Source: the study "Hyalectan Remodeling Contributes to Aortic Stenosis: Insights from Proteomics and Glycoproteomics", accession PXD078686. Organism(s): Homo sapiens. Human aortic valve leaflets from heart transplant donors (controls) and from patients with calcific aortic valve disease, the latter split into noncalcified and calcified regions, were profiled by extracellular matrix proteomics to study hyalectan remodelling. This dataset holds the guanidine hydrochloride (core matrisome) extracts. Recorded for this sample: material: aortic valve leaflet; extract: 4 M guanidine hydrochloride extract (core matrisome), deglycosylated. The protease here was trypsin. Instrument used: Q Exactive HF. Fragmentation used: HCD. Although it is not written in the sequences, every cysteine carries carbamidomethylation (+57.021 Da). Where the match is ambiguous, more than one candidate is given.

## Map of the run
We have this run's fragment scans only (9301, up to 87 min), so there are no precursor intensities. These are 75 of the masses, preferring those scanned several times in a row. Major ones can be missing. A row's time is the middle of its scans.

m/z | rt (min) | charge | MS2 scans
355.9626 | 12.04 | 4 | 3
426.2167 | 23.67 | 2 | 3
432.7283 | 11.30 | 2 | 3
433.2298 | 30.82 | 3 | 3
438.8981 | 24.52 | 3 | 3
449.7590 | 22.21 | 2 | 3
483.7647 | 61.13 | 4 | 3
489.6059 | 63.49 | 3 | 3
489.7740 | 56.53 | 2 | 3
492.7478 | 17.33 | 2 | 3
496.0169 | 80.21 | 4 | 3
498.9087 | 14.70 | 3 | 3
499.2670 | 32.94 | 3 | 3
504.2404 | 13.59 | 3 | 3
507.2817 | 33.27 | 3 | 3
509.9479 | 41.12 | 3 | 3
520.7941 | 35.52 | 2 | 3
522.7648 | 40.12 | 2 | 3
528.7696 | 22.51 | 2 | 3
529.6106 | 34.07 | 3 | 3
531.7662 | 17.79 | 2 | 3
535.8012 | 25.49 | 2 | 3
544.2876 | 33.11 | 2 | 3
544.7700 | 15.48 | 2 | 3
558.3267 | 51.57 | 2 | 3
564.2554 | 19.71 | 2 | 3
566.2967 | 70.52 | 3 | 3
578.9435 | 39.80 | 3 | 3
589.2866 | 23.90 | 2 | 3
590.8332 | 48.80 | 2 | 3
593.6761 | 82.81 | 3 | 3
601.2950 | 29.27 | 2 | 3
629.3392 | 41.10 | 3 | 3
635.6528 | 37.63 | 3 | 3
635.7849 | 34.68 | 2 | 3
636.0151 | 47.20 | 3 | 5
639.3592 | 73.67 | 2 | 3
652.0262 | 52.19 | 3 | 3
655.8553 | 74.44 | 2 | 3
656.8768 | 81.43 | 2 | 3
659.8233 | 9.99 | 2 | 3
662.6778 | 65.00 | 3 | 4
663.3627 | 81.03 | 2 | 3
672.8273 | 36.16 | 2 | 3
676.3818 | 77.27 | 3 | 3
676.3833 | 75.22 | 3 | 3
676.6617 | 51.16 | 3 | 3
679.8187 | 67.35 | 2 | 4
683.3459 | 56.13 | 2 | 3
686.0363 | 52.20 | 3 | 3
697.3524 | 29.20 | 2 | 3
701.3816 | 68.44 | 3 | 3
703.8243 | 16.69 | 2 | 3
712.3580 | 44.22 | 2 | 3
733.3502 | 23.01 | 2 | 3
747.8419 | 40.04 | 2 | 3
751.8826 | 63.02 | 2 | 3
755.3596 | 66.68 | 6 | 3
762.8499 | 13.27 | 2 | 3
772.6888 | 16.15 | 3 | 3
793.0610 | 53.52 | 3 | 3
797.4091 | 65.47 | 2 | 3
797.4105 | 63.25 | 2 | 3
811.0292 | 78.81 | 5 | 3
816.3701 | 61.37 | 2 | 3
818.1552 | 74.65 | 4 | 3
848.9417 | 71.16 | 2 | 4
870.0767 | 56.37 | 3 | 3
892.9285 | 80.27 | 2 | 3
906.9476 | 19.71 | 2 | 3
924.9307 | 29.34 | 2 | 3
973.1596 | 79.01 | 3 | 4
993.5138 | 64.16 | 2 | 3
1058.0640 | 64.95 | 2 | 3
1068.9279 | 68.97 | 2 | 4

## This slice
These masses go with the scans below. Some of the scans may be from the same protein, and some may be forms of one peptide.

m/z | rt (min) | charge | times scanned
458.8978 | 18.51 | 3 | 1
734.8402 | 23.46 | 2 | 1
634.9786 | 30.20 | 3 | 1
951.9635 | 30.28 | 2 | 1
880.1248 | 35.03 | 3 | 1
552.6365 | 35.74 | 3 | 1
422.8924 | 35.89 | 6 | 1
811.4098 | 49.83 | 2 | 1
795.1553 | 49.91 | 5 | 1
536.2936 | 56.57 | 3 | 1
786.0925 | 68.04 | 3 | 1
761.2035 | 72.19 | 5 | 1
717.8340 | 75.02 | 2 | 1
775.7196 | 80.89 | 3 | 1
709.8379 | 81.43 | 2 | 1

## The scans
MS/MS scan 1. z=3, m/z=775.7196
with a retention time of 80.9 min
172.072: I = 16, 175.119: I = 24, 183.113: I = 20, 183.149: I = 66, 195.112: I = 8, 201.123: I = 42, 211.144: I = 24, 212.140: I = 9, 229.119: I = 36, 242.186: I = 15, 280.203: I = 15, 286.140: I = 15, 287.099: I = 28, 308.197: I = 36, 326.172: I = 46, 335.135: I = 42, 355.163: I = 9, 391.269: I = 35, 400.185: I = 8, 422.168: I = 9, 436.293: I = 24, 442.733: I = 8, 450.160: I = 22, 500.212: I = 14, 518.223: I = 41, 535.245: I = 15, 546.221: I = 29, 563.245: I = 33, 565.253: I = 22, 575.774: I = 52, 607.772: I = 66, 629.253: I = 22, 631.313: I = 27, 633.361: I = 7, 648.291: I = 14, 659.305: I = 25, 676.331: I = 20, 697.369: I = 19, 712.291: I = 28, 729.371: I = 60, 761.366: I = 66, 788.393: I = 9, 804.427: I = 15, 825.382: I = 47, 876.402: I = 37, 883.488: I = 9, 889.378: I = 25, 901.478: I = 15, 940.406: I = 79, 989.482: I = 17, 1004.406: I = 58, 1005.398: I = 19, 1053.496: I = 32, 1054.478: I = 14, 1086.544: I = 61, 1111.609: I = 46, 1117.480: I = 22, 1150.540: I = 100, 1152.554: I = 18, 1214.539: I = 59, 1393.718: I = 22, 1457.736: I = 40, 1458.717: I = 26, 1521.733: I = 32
Labelled peaks:
175.119,y1 +R
629.253,y4 +M[+15.9949]CF
889.378,y6 +LM[+15.9949]
1004.406,y7 +D
1117.480,y8 +L
1214.539,y9 +P
607.772,y9 2+
1521.733,y12 +PPI
761.366,y12 2+
229.119,b2 +LD
286.140,b3 +G
400.185,b4 +N
563.245,b5 +Y
676.331,b6 +L
804.427,b7 +K
901.478,b8 +P
1111.609,b10 +PI
565.253,y4-CH4SO
712.291,y5-CH4SO
940.406,y7-CH4SO
1150.540,y9-CH4SO
575.774,y9-CH4SO 2+
1457.736,y12-CH4SO
729.371,y12-CH4SO 2+
546.221,b5-NH3
659.305,b6-NH3
442.733,b8-NH3 2+
201.123,a2
287.099,int(DGN)
308.197,int(PPI)
326.172,int(PLD)
335.135,int(GNY)
436.293,int(LKPP)
450.160,int(DGNY)
633.361,int(PPIPLD)
Proposed sequence: LDGNYLKPPIPLDLM[+15.9949]M[+15.9949]CFR, very strong, 99%

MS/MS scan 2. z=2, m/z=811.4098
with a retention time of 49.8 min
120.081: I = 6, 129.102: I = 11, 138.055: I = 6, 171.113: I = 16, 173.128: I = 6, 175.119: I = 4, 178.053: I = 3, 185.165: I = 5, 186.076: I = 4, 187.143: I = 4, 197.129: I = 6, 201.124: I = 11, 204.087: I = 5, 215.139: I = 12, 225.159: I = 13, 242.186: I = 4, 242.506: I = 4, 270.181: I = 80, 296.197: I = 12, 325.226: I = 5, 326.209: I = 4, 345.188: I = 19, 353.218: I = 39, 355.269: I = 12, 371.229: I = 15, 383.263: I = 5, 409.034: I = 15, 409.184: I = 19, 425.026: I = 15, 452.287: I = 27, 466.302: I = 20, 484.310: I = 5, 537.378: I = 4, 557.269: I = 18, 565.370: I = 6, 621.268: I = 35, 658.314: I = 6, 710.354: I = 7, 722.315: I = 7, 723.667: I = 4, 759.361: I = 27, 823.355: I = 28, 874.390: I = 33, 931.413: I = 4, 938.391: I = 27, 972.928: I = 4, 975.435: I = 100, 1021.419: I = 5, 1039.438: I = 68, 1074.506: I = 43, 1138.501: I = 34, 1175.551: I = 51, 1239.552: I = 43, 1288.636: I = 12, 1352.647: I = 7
Labelled peaks:
175.119,y1 +R
409.184,y3 +SM[+15.9949]
621.268,y5 +PD
722.315,y6 +T
823.355,y7 +T
938.391,y8 +D
1039.438,y9 +T
1138.501,y10 +V
1239.552,y11 +T
1352.647,y12 +L
171.113,b2 +LG
270.181,b3 +V
383.263,b4 +L
484.310,b5 +T
345.188,y3-CH4SO
557.269,y5-CH4SO
658.314,y6-CH4SO
759.361,y7-CH4SO
874.390,y8-CH4SO
975.435,y9-CH4SO
1021.419,y9-H2O
1074.506,y10-CH4SO
1175.551,y11-CH4SO
1288.636,y12-CH4SO
466.302,b5-H2O
565.370,b6-H2O
242.186,a3
355.269,a4
173.128,int(TV-CO)
187.143,int(LT-CO)
197.129,int(LT-H2O)
201.124,int(TV)
215.139,int(LT)
371.229,int(GVLT)
Proposed sequence: LGVLTVTDTTPDSM[+15.9949]R, very strong, 99%

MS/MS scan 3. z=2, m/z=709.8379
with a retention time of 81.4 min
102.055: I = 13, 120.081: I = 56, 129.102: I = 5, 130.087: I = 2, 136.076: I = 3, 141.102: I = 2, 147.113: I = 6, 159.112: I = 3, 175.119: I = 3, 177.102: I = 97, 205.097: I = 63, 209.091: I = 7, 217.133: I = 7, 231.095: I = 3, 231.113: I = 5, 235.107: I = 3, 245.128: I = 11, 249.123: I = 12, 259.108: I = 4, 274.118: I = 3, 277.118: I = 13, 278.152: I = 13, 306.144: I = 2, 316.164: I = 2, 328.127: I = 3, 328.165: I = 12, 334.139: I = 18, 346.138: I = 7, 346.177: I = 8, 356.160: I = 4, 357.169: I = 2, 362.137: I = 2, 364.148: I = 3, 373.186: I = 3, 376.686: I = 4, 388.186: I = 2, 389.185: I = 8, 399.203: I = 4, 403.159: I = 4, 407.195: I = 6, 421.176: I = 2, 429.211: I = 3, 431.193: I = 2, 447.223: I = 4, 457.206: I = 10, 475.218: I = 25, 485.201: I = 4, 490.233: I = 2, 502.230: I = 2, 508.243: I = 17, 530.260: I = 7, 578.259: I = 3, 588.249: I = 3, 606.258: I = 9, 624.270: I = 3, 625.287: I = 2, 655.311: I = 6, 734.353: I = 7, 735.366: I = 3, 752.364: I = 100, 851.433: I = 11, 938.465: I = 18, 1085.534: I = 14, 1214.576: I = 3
Labelled peaks:
147.113,y1 +K
278.152,y2 +M
407.195,y3 +E
508.243,y4 +T
655.311,y5 +F
752.364,y6 +P
376.686,y6 2+
851.433,y7 +V
938.465,y8 +S
1085.534,y9 +F
1214.576,y10 +E
205.097,b2 +GF
334.139,b3 +E
129.102,y1-H2O
130.087,y1-NH3
389.185,y3-H2O
490.233,y4-H2O
734.353,y6-H2O
177.102,a2
306.144,a3
217.133,int(PF-CO)
231.095,int(TE)
231.113,int(FT-H2O)
235.107,int(FS)
245.128,int(PF)
249.123,int(FT)
259.108,int(FE-H2O)
277.118,int(FE)
328.165,int(PFT-H2O)
346.138,int(EFS-H2O)
346.177,int(PFT)
362.137,int(TEM)
364.148,int(EFS)
475.218,int(PFTE)
606.258,int(PFTEM)
102.055,Imm-E
120.081,Imm-F
Proposed sequence: GFEFSVPFTEMK, very strong, 99%

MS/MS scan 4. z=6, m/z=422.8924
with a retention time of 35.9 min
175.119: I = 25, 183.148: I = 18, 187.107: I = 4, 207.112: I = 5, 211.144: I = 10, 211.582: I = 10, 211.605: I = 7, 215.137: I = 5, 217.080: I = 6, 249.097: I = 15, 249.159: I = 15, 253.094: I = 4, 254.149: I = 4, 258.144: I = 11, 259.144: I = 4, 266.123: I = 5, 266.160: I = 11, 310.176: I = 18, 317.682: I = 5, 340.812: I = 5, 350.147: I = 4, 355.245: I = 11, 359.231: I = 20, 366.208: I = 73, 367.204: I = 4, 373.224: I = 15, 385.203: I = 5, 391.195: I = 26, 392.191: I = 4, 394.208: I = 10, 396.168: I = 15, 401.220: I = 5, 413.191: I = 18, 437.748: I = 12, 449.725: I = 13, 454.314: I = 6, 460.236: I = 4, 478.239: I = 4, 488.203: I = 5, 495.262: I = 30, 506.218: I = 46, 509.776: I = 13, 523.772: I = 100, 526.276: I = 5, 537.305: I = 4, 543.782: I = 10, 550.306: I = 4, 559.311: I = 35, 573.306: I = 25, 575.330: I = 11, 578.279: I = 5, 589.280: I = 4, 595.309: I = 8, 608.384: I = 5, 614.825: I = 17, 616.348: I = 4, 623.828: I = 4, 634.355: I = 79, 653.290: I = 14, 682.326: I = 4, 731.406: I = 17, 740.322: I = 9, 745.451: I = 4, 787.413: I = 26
Labelled peaks:
310.176,y2 +YK
575.330,y4 +HK
787.413,y6 +PD
394.208,y6 2+
543.782,y9 2+ +GLE
355.245,b3 +VVR
454.314,b4 +V
608.384,b6 +PG
745.451,b7 +H
373.224,b7 2+
437.748,b8 2+ +E
495.262,b9 2+ +D
523.772,b10 2+ +G
573.306,b11 2+ +V
623.828,b12 2+ +T
385.203,y6-H2O 2+
449.725,y7-H2O 2+
614.825,b12-H2O 2+
254.149,int(VPG)
258.144,int(GVT)
350.147,int(PDH)
478.239,int(PDHK)
Proposed sequence: VVRVPGHEDGVTISGLEPDHKYK, very strong, 99%

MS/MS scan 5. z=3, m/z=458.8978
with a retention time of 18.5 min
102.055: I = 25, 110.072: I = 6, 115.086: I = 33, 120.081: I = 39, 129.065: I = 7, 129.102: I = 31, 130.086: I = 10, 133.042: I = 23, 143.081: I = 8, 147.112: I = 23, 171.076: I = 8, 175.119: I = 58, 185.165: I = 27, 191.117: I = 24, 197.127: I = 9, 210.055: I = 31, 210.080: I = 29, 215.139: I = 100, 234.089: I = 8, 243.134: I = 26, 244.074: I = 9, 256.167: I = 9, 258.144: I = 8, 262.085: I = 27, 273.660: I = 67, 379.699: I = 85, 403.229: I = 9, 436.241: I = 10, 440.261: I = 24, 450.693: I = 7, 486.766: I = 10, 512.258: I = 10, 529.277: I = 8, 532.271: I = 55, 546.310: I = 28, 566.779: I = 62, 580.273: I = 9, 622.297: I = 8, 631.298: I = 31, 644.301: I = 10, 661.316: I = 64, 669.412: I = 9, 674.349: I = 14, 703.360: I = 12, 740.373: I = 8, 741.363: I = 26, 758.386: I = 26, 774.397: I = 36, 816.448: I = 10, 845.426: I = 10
Labelled peaks:
175.119,y1 +R
546.310,y5
273.660,y5 2+
758.386,y7 +PD
379.699,y7 2+
436.241,y8 2+ +L
486.766,y9 2+ +T
566.779,y10 2+ +C
631.298,y11 2+ +E
243.134,b2 +LE
529.277,y5-NH3
740.373,y7-H2O
741.363,y7-NH3
622.297,y11-H2O 2+
215.139,a2
234.089,int(CT-CO)
244.074,int(CT-H2O)
262.085,int(CT)
102.055,Imm-E
133.042,Imm-C(cam)
Proposed sequence: LECTLPDGTGRR, very strong, 99%

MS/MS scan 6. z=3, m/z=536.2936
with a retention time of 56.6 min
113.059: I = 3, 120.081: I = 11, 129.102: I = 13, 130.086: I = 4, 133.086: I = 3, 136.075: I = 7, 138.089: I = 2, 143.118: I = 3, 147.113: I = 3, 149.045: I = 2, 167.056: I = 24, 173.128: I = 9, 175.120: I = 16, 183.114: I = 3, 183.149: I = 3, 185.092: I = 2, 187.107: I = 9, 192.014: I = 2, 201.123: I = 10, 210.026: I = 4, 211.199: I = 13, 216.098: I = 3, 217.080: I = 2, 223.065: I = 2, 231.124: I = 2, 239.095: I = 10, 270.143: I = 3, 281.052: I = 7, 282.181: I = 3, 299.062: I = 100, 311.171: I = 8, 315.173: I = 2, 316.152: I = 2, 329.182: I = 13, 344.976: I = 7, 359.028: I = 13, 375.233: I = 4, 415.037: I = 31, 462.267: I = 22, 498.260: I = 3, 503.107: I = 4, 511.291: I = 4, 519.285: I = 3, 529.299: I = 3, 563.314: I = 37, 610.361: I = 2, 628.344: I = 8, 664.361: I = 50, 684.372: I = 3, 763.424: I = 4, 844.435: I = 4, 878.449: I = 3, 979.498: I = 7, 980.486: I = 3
Labelled peaks:
175.120,y1 +R
375.233,y3 +SL
462.267,y4 +S
563.314,y5 +T
664.361,y6 +T
763.424,y7 +V
878.449,y8 +D
979.498,y9 +T
201.123,b2 +LS
329.182,b3 +Q
529.299,b5 +LS
844.435,b8 +VTD
183.114,b2-H2O
311.171,b3-H2O
511.291,b5-H2O
610.361,b6-H2O
173.128,a2
316.152,int(VTD)
Proposed sequence: LSQLSVTDVTTSSLR, very strong, 99%

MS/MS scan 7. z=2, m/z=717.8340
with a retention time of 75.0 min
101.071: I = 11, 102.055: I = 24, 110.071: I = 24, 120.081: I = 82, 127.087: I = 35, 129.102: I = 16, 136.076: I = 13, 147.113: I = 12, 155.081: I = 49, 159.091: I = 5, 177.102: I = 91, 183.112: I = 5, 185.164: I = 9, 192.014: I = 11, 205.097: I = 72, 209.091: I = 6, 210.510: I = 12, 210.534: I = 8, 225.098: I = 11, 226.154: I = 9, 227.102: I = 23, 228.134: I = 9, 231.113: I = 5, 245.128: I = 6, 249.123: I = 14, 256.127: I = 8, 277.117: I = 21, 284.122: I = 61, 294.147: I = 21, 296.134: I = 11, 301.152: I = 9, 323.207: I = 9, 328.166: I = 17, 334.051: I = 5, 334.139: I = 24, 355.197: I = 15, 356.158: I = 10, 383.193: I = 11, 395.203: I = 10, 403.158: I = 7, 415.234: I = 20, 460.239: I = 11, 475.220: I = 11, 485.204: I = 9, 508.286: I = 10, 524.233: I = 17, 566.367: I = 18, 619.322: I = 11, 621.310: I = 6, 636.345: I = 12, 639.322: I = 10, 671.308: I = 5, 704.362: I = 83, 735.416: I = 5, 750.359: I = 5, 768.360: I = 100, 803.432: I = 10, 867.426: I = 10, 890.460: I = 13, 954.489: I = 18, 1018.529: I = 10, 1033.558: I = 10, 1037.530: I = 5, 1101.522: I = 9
Against scan 3, the neutral mass is about 15.99 Da heavier. Shared peaks include that scan's b2, b3 and y1. Shifted by that mass: that scan's y2 to 294.147, y4 to 524.233, y5 to 671.308, y6 to 768.360, y7 to 867.426.
Labelled peaks:
147.113,y1 +K
294.147,y2 +M[+15.9949]
524.233,y4 +TE
671.308,y5 +F
768.360,y6 +P
867.426,y7 +V
1101.522,y9 +FS
205.097,b2 +GF
334.139,b3 +E
129.102,y1-H2O
277.117,y2-NH3
460.239,y4-CH4SO
704.362,y6-CH4SO
803.432,y7-CH4SO
890.460,y8-CH4SO
1037.530,y9-CH4SO
177.102,a2
475.220,int(PFTE)
102.055,Imm-E
120.081,Imm-F
Proposed sequence: GFEFSVPFTEM[+15.9949]K, very strong, 99%

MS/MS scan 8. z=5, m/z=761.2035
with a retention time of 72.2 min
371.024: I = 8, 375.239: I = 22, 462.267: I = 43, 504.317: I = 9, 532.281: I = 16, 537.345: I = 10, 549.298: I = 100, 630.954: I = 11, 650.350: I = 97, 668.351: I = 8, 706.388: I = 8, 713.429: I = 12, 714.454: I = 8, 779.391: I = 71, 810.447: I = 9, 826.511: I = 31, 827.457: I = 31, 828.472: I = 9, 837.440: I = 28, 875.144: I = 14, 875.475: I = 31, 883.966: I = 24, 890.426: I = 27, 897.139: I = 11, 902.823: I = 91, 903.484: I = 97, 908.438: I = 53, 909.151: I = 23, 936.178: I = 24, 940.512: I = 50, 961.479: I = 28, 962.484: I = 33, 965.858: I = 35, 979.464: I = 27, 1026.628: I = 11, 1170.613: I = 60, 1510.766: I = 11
Labelled peaks:
375.239,y3 +SLR
462.267,y4 +S
549.298,y5 +S
650.350,y6 +T
779.391,y7 +E
908.438,y8 +E
979.464,y9 +A
537.345,b5
810.447,b8 +SAD
1170.613,b12
883.966,b17 2+
940.512,b18 2+ +L
837.440,b24 3+
875.144,b25 3+ +L
532.281,y5-NH3
890.426,y8-H2O
875.475,b25 3+ isotope
Proposed sequence: RLGPISADSTTAPLEKELPPHLGELTVAEETSSSLR, strong, 90%

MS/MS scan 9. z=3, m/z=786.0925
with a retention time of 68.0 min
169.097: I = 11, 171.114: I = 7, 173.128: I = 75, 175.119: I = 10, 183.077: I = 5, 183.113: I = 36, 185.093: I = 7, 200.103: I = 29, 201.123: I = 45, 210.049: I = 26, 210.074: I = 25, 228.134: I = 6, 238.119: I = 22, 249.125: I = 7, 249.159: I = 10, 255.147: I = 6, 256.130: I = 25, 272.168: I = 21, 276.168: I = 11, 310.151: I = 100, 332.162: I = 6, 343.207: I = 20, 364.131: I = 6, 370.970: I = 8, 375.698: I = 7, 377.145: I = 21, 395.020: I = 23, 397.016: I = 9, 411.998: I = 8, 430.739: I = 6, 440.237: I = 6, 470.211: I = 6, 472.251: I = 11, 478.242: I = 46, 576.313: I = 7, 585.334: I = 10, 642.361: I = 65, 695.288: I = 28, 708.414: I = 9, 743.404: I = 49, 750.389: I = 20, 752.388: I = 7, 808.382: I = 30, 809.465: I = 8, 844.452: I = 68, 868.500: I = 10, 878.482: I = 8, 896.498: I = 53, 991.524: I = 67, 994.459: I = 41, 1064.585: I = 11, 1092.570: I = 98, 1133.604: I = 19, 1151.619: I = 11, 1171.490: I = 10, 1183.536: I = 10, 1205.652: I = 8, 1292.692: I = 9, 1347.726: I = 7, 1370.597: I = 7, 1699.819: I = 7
Labelled peaks:
175.119,y1 +R
272.168,y2 +P
343.207,y3 +A
472.251,y4 +E
585.334,y5 +L
642.361,y6 +G
743.404,y7 +T
844.452,y8 +T
991.524,y9 +F
1092.570,y10 +T
1205.652,y11 +I
1292.692,y12 +S
171.114,b2 +GL
708.414,b7
809.465,b8 +T
896.498,b9 +S
1064.585,b11 +PA
1151.619,b12 +S
576.313,b12 2+
255.147,y2-NH3
878.482,b9-H2O
440.237,b9-NH3 2+
1133.604,b12-H2O
1347.726,b14-H2O
868.500,a9
169.097,int(PA)
173.128,int(SI-CO)
183.113,int(SI-H2O)
185.093,int(SP)
201.123,int(SI)
228.134,int(NL)
238.119,int(SPA-H2O)
249.125,int(TF)
256.130,int(SPA)
Proposed sequence: GLRGPNLTSPASITFTTGLEAPR, very strong, 99%

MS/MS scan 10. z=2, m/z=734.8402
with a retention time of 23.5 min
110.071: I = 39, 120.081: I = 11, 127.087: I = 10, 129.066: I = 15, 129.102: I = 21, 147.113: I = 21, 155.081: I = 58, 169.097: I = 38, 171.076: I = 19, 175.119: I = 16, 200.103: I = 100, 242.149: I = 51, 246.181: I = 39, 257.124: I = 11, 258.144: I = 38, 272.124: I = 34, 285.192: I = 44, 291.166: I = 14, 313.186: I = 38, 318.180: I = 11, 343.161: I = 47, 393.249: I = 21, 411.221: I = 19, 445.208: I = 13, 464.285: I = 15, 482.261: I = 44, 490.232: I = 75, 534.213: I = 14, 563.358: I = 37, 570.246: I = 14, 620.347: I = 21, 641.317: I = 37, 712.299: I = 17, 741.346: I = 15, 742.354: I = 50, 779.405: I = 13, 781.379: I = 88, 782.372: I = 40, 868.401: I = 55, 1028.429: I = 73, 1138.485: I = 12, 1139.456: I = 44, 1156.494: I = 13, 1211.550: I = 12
Labelled peaks:
147.113,y1 +K
411.221,y3 +YT
482.261,y4 +A
781.379,y7 +PSD
868.401,y8 +S
1028.429,y9 +C
1156.494,y10 +Q
129.066,b2 +AG
200.103,b3 +A
313.186,b4 +L
129.102,y1-H2O
1138.485,y10-H2O
1139.456,y10-NH3
285.192,a4
242.149,int(GAL)
272.124,int(SPS)
Proposed sequence: AGALQCSPSDAYTK, very strong, 99%

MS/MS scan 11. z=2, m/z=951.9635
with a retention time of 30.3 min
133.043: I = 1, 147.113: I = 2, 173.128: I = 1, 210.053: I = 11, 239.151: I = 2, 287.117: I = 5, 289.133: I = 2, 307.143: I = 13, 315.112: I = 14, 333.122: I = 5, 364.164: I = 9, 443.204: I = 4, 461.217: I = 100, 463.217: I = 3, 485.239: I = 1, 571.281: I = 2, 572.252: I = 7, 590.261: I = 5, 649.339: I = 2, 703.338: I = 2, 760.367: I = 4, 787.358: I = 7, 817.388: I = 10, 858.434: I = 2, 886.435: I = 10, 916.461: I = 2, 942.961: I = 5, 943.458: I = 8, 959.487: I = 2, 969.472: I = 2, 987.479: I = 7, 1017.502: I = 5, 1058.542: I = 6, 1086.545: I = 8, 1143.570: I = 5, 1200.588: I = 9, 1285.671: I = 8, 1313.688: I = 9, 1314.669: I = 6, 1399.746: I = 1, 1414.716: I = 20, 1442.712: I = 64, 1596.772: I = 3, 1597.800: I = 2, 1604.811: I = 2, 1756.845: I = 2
Labelled peaks:
147.113,y1 +K
307.143,y2 +C
364.164,y3 +G
461.217,y4 +P
590.261,y5 +E
703.338,y6 +L
760.367,y7 +G
817.388,y8 +G
916.461,y9 +V
1017.502,y10 +T
571.281,b5
787.358,b7 +SE
886.435,b8 +V
987.479,b9 +T
1086.545,b10 +V
1143.570,b11 +G
1200.588,b12 +G
1313.688,b13 +L
1442.712,b14 +E
1596.772,b16 +PG
1756.845,b17 +C
289.133,y2-H2O
443.204,y4-H2O
572.252,y5-H2O
239.151,b2-NH3
969.472,b9-H2O
485.239,b9-H2O 2+
858.434,a8
959.487,a9
1285.671,a13
1414.716,a14
942.961,p-H2O 2+
943.458,p-NH3 2+
315.112,int(PGC)
133.043,Imm-C(cam)
Proposed sequence: VRGEESEVTVGGLEPGCK, very strong, 99%

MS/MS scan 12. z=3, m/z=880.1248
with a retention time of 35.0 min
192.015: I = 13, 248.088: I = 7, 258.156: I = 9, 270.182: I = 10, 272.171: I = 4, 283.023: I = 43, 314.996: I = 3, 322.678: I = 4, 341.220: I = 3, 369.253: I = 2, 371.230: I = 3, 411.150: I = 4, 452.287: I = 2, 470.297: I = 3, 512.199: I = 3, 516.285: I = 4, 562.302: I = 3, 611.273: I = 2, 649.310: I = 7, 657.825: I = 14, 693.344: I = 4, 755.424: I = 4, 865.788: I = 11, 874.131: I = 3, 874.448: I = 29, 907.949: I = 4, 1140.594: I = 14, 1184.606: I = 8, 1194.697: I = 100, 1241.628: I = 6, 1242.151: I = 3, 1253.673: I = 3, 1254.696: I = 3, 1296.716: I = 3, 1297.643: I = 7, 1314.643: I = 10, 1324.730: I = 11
Labelled peaks:
272.171,y2 +PR
258.156,y4 2+ +SR
322.678,y5 2+ +E
1314.643,y12
657.825,y12 2+
693.344,y13 2+ +A
907.949,y18 2+
1241.628,y25 2+
1140.594,b12
1253.673,b13 +L
1324.730,b14 +A
649.310,y12-NH3 2+
874.131,p-H2O 3+
874.448,p-NH3 3+
Proposed sequence: RLGPLSAEGTTGLAPAGQTSEESRPR, strong, 90%

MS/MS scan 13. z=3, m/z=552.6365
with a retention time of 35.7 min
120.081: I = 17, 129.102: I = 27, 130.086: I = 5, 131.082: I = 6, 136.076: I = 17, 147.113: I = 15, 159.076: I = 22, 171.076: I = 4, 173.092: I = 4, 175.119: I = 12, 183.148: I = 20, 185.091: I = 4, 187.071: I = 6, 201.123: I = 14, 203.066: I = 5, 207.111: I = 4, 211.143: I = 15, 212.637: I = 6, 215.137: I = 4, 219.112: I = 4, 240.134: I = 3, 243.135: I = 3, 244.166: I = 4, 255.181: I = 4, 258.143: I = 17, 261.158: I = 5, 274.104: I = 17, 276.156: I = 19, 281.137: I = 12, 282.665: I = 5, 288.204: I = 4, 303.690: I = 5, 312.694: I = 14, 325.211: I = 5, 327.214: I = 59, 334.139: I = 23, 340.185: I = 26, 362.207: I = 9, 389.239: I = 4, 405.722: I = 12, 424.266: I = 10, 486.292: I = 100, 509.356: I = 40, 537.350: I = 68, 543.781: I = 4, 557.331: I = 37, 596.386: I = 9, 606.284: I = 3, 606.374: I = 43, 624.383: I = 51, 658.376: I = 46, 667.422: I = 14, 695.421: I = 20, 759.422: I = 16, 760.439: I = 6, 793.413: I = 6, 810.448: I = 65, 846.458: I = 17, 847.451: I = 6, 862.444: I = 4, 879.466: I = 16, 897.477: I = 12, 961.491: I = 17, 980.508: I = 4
Labelled peaks:
147.113,y1 +K
276.156,y2 +E
389.239,y3 +L
486.292,y4 +P
557.331,y5 +A
658.376,y6 +T
759.422,y7 +T
846.458,y8 +S
961.491,y9 +D
327.214,b3 +RLG
424.266,b4 +P
212.637,b4 2+
537.350,b5 +I
624.383,b6 +S
312.694,b6 2+
695.421,b7 +A
810.448,b8 +D
405.722,b8 2+
897.477,b9 +S
129.102,y1-H2O
130.086,y1-NH3
258.143,y2-H2O
606.374,b6-H2O
303.690,b6-H2O 2+
793.413,b8-NH3
879.466,b9-H2O
980.508,b10-H2O
509.356,a5
596.386,a6
667.422,a7
131.082,int(SA-CO)
159.076,int(SA)
173.092,int(TA)
183.148,int(PI-CO)
187.071,int(AD)
201.123,int(IS)
203.066,int(DS)
211.143,int(PI)
215.137,int(LE-CO)
243.135,int(LE)
274.104,int(SAD)
340.185,int(PLE)
Proposed sequence: RLGPISADSTTAPLEK, very strong, 99%

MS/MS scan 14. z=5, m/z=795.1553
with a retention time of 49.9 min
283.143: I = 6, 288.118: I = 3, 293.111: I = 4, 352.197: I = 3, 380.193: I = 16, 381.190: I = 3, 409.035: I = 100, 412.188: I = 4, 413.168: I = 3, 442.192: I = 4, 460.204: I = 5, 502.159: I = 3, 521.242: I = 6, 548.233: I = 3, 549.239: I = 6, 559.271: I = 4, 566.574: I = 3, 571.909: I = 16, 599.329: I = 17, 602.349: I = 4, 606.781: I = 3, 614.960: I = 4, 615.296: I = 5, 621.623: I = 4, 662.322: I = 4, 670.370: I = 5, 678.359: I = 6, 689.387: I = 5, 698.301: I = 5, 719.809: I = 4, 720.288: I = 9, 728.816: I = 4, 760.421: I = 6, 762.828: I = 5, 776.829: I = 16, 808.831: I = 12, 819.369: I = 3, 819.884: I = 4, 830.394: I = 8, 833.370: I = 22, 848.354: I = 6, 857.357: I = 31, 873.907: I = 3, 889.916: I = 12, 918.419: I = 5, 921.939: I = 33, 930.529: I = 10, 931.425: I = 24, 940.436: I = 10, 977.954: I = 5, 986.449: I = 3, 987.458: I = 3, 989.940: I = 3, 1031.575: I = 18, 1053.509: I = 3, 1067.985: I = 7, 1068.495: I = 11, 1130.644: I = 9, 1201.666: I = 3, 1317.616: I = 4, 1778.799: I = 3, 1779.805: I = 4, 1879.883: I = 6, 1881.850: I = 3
Labelled peaks:
599.329,y6
670.370,y7 +A
830.394,y8 +C
1068.495,y10 +HT
606.781,y12 2+ +GS
728.816,y14 2+ +ED
808.831,y15 2+ +C
857.357,y16 2+ +P
571.909,y16 3+
698.301,y20 3+
720.288,b12 2+
776.829,b13 2+ +I
833.370,b14 2+ +L
1778.799,b15 +I
889.916,b15 2+
1879.883,b16 +T
940.436,b16 2+
719.809,y14-H2O 2+
848.354,y16-H2O 2+
283.143,int(PAN)
380.193,int(PPAN)
502.159,int(PCED)
1779.805,b15 isotope
Proposed sequence: SGYEFADDRHTCILITPPANPCEDGSHTCAPAGQAR, strong, 90%
Probably mixed in: TADTAVTGLASPLSTGK/2 at m/z 795.42, with b3 288.118, b5 460.204, b6 559.271, y6 602.349, y7 689.387, y8 760.421, y10 930.529, y11 1031.575, y12 1130.644

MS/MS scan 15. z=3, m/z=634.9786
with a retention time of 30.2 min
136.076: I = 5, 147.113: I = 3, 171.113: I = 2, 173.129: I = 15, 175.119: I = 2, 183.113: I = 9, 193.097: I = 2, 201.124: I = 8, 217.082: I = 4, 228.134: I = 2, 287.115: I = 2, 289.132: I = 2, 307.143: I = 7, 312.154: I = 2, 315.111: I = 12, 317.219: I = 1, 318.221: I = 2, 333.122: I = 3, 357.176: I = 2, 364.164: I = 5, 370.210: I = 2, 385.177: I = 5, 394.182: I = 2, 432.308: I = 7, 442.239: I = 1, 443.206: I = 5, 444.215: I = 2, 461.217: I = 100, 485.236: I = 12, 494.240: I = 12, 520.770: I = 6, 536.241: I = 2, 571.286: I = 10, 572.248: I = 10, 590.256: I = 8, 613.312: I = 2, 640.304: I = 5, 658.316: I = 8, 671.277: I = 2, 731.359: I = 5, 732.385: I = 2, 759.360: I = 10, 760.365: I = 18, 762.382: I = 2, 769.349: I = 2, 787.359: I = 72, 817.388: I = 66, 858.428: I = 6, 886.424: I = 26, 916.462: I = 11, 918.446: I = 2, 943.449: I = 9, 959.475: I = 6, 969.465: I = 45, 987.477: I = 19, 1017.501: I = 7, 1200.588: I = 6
Same neutral mass as scan 11, in a different charge state and at about the same time. Recurring here: that scan's y2, y3, y4, y5, y7, y8, y9 and y10.
Labelled peaks:
147.113,y1 +K
307.143,y2 +C
364.164,y3 +G
461.217,y4 +P
590.256,y5 +E
760.365,y7 +GL
817.388,y8 +G
916.462,y9 +V
1017.501,y10 +T
442.239,b4
571.286,b5 +E
658.316,b6 +S
787.359,b7 +E
394.182,b7 2+
886.424,b8 +V
987.477,b9 +T
494.240,b9 2+
1200.588,b12 +VGG
289.132,y2-H2O
443.206,y4-H2O
572.248,y5-H2O
640.304,b6-H2O
769.349,b7-H2O
385.177,b7-H2O 2+
969.465,b9-H2O
485.236,b9-H2O 2+
759.360,a7
858.428,a8
959.475,a9
171.113,int(GL)
173.129,int(VT-CO)
183.113,int(VT-H2O)
201.124,int(VT)
217.082,int(ES)
228.134,int(GGL)
315.111,int(PGC)
357.176,int(GGLE)
Proposed sequence: VRGEESEVTVGGLEPGCK, very strong, 99%

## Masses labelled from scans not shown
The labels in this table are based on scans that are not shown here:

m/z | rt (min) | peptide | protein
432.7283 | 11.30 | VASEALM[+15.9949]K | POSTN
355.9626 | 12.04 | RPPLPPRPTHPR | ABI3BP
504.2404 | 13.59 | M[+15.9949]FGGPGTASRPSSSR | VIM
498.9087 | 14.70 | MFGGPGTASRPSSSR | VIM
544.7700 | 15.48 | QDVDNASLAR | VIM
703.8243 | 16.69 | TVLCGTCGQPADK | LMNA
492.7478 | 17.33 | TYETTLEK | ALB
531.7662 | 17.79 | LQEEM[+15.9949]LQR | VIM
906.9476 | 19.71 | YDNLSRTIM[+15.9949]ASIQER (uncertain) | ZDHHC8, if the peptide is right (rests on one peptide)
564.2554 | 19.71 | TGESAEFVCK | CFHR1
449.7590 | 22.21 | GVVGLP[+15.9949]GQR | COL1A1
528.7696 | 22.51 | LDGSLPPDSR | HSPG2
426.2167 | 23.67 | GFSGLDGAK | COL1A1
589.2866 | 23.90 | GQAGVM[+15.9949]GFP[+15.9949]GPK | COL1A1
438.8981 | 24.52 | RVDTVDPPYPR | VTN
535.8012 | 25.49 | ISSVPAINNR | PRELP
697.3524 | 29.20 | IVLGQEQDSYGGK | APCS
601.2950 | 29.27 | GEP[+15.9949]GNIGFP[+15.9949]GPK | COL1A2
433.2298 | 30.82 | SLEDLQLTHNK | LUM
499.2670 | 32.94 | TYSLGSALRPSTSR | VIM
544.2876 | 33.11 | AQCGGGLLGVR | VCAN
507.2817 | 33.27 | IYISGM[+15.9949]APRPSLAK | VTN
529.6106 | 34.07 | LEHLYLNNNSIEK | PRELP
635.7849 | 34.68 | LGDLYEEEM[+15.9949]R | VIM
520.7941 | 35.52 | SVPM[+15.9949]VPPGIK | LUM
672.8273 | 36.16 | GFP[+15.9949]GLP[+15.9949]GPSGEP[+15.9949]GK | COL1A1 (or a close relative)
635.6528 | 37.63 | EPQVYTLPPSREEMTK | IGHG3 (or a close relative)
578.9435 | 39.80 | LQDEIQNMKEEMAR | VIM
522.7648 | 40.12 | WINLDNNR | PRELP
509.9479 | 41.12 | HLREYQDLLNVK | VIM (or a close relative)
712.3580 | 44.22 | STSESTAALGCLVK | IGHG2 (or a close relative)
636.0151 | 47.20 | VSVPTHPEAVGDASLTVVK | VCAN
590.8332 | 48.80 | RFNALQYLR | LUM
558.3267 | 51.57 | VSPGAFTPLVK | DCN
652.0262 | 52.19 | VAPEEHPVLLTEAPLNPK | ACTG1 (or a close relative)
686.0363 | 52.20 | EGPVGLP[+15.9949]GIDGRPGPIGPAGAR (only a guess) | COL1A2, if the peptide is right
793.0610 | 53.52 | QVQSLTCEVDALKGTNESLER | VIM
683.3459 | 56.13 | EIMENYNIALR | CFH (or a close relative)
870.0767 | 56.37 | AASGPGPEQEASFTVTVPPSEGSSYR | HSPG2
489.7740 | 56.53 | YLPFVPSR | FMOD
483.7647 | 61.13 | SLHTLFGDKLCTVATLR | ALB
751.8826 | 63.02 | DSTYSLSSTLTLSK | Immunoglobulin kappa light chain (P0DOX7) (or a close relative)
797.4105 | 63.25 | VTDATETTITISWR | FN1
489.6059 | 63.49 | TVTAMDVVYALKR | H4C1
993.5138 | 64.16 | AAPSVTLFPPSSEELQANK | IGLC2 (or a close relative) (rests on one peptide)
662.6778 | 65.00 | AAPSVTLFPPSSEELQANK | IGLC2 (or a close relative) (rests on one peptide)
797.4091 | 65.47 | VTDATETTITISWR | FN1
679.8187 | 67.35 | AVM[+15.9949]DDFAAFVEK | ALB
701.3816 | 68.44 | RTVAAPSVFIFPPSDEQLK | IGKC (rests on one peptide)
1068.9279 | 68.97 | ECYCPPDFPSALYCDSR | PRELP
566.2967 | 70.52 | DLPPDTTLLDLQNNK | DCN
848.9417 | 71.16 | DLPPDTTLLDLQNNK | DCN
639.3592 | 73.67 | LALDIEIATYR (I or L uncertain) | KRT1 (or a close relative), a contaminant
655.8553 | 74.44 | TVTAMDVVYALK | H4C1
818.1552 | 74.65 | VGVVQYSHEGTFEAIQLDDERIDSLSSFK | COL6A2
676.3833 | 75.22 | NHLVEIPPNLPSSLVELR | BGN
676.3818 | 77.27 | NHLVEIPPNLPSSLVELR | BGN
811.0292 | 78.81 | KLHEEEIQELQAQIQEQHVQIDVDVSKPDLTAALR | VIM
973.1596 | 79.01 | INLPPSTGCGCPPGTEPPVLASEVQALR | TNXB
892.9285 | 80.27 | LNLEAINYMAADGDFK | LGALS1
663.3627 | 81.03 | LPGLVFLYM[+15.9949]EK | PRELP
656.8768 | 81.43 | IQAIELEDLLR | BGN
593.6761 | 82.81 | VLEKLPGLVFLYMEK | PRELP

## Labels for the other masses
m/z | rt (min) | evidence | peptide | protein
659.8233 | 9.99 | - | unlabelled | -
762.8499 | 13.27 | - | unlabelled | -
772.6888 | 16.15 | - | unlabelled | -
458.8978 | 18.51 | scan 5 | LECTLPDGTGRR | NID2
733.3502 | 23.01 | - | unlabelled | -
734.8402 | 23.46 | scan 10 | AGALQCSPSDAYTK | TLN1
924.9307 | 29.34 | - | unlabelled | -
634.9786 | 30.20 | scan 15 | VRGEESEVTVGGLEPGCK | TNXB
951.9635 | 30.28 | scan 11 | VRGEESEVTVGGLEPGCK | TNXB
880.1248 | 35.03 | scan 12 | RLGPLSAEGTTGLAPAGQTSEESRPR | TNXB (or a close relative)
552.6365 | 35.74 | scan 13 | RLGPISADSTTAPLEK | TNXB
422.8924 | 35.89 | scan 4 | VVRVPGHEDGVTISGLEPDHKYK | TNXB
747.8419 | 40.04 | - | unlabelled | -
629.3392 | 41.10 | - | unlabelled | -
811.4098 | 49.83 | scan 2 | LGVLTVTDTTPDSM[+15.9949]R | TNXB (or a close relative)
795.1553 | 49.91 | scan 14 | SGYEFADDRHTCILITPPANPCEDGSHTCAPAGQAR | NID2
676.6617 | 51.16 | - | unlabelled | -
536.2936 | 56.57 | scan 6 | LSQLSVTDVTTSSLR | TNXB (or a close relative)
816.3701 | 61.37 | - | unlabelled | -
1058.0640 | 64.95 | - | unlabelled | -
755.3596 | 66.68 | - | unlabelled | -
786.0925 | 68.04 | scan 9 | GLRGPNLTSPASITFTTGLEAPR | TNXB
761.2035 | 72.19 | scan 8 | RLGPISADSTTAPLEKELPPHLGELTVAEETSSSLR | TNXB
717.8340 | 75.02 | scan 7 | GFEFSVPFTEM[+15.9949]K | TNXB
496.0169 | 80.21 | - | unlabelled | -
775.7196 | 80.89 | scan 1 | LDGNYLKPPIPLDLM[+15.9949]M[+15.9949]CFR | PRELP
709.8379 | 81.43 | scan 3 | GFEFSVPFTEMK | TNXB

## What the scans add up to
- Scans 2, 3, 4, 6, 7, 8, 9, 11, 12, 13 and 15: 9 peptides of Tenascin-X (TNXB, P22105). These scans cover residues 2887-2909, 2998-3015, 3431-3466, 3559-3573, 3632-3672, 3915-3937 and 4220-4231 of its 4244 residues. 3 of the peptides could also come from a close relative.
- Scans 5 and 14: 2 peptides of Nidogen-2 (NID2, Q14112). These scans cover residues 831-866 and 1298-1309 of its 1375 residues.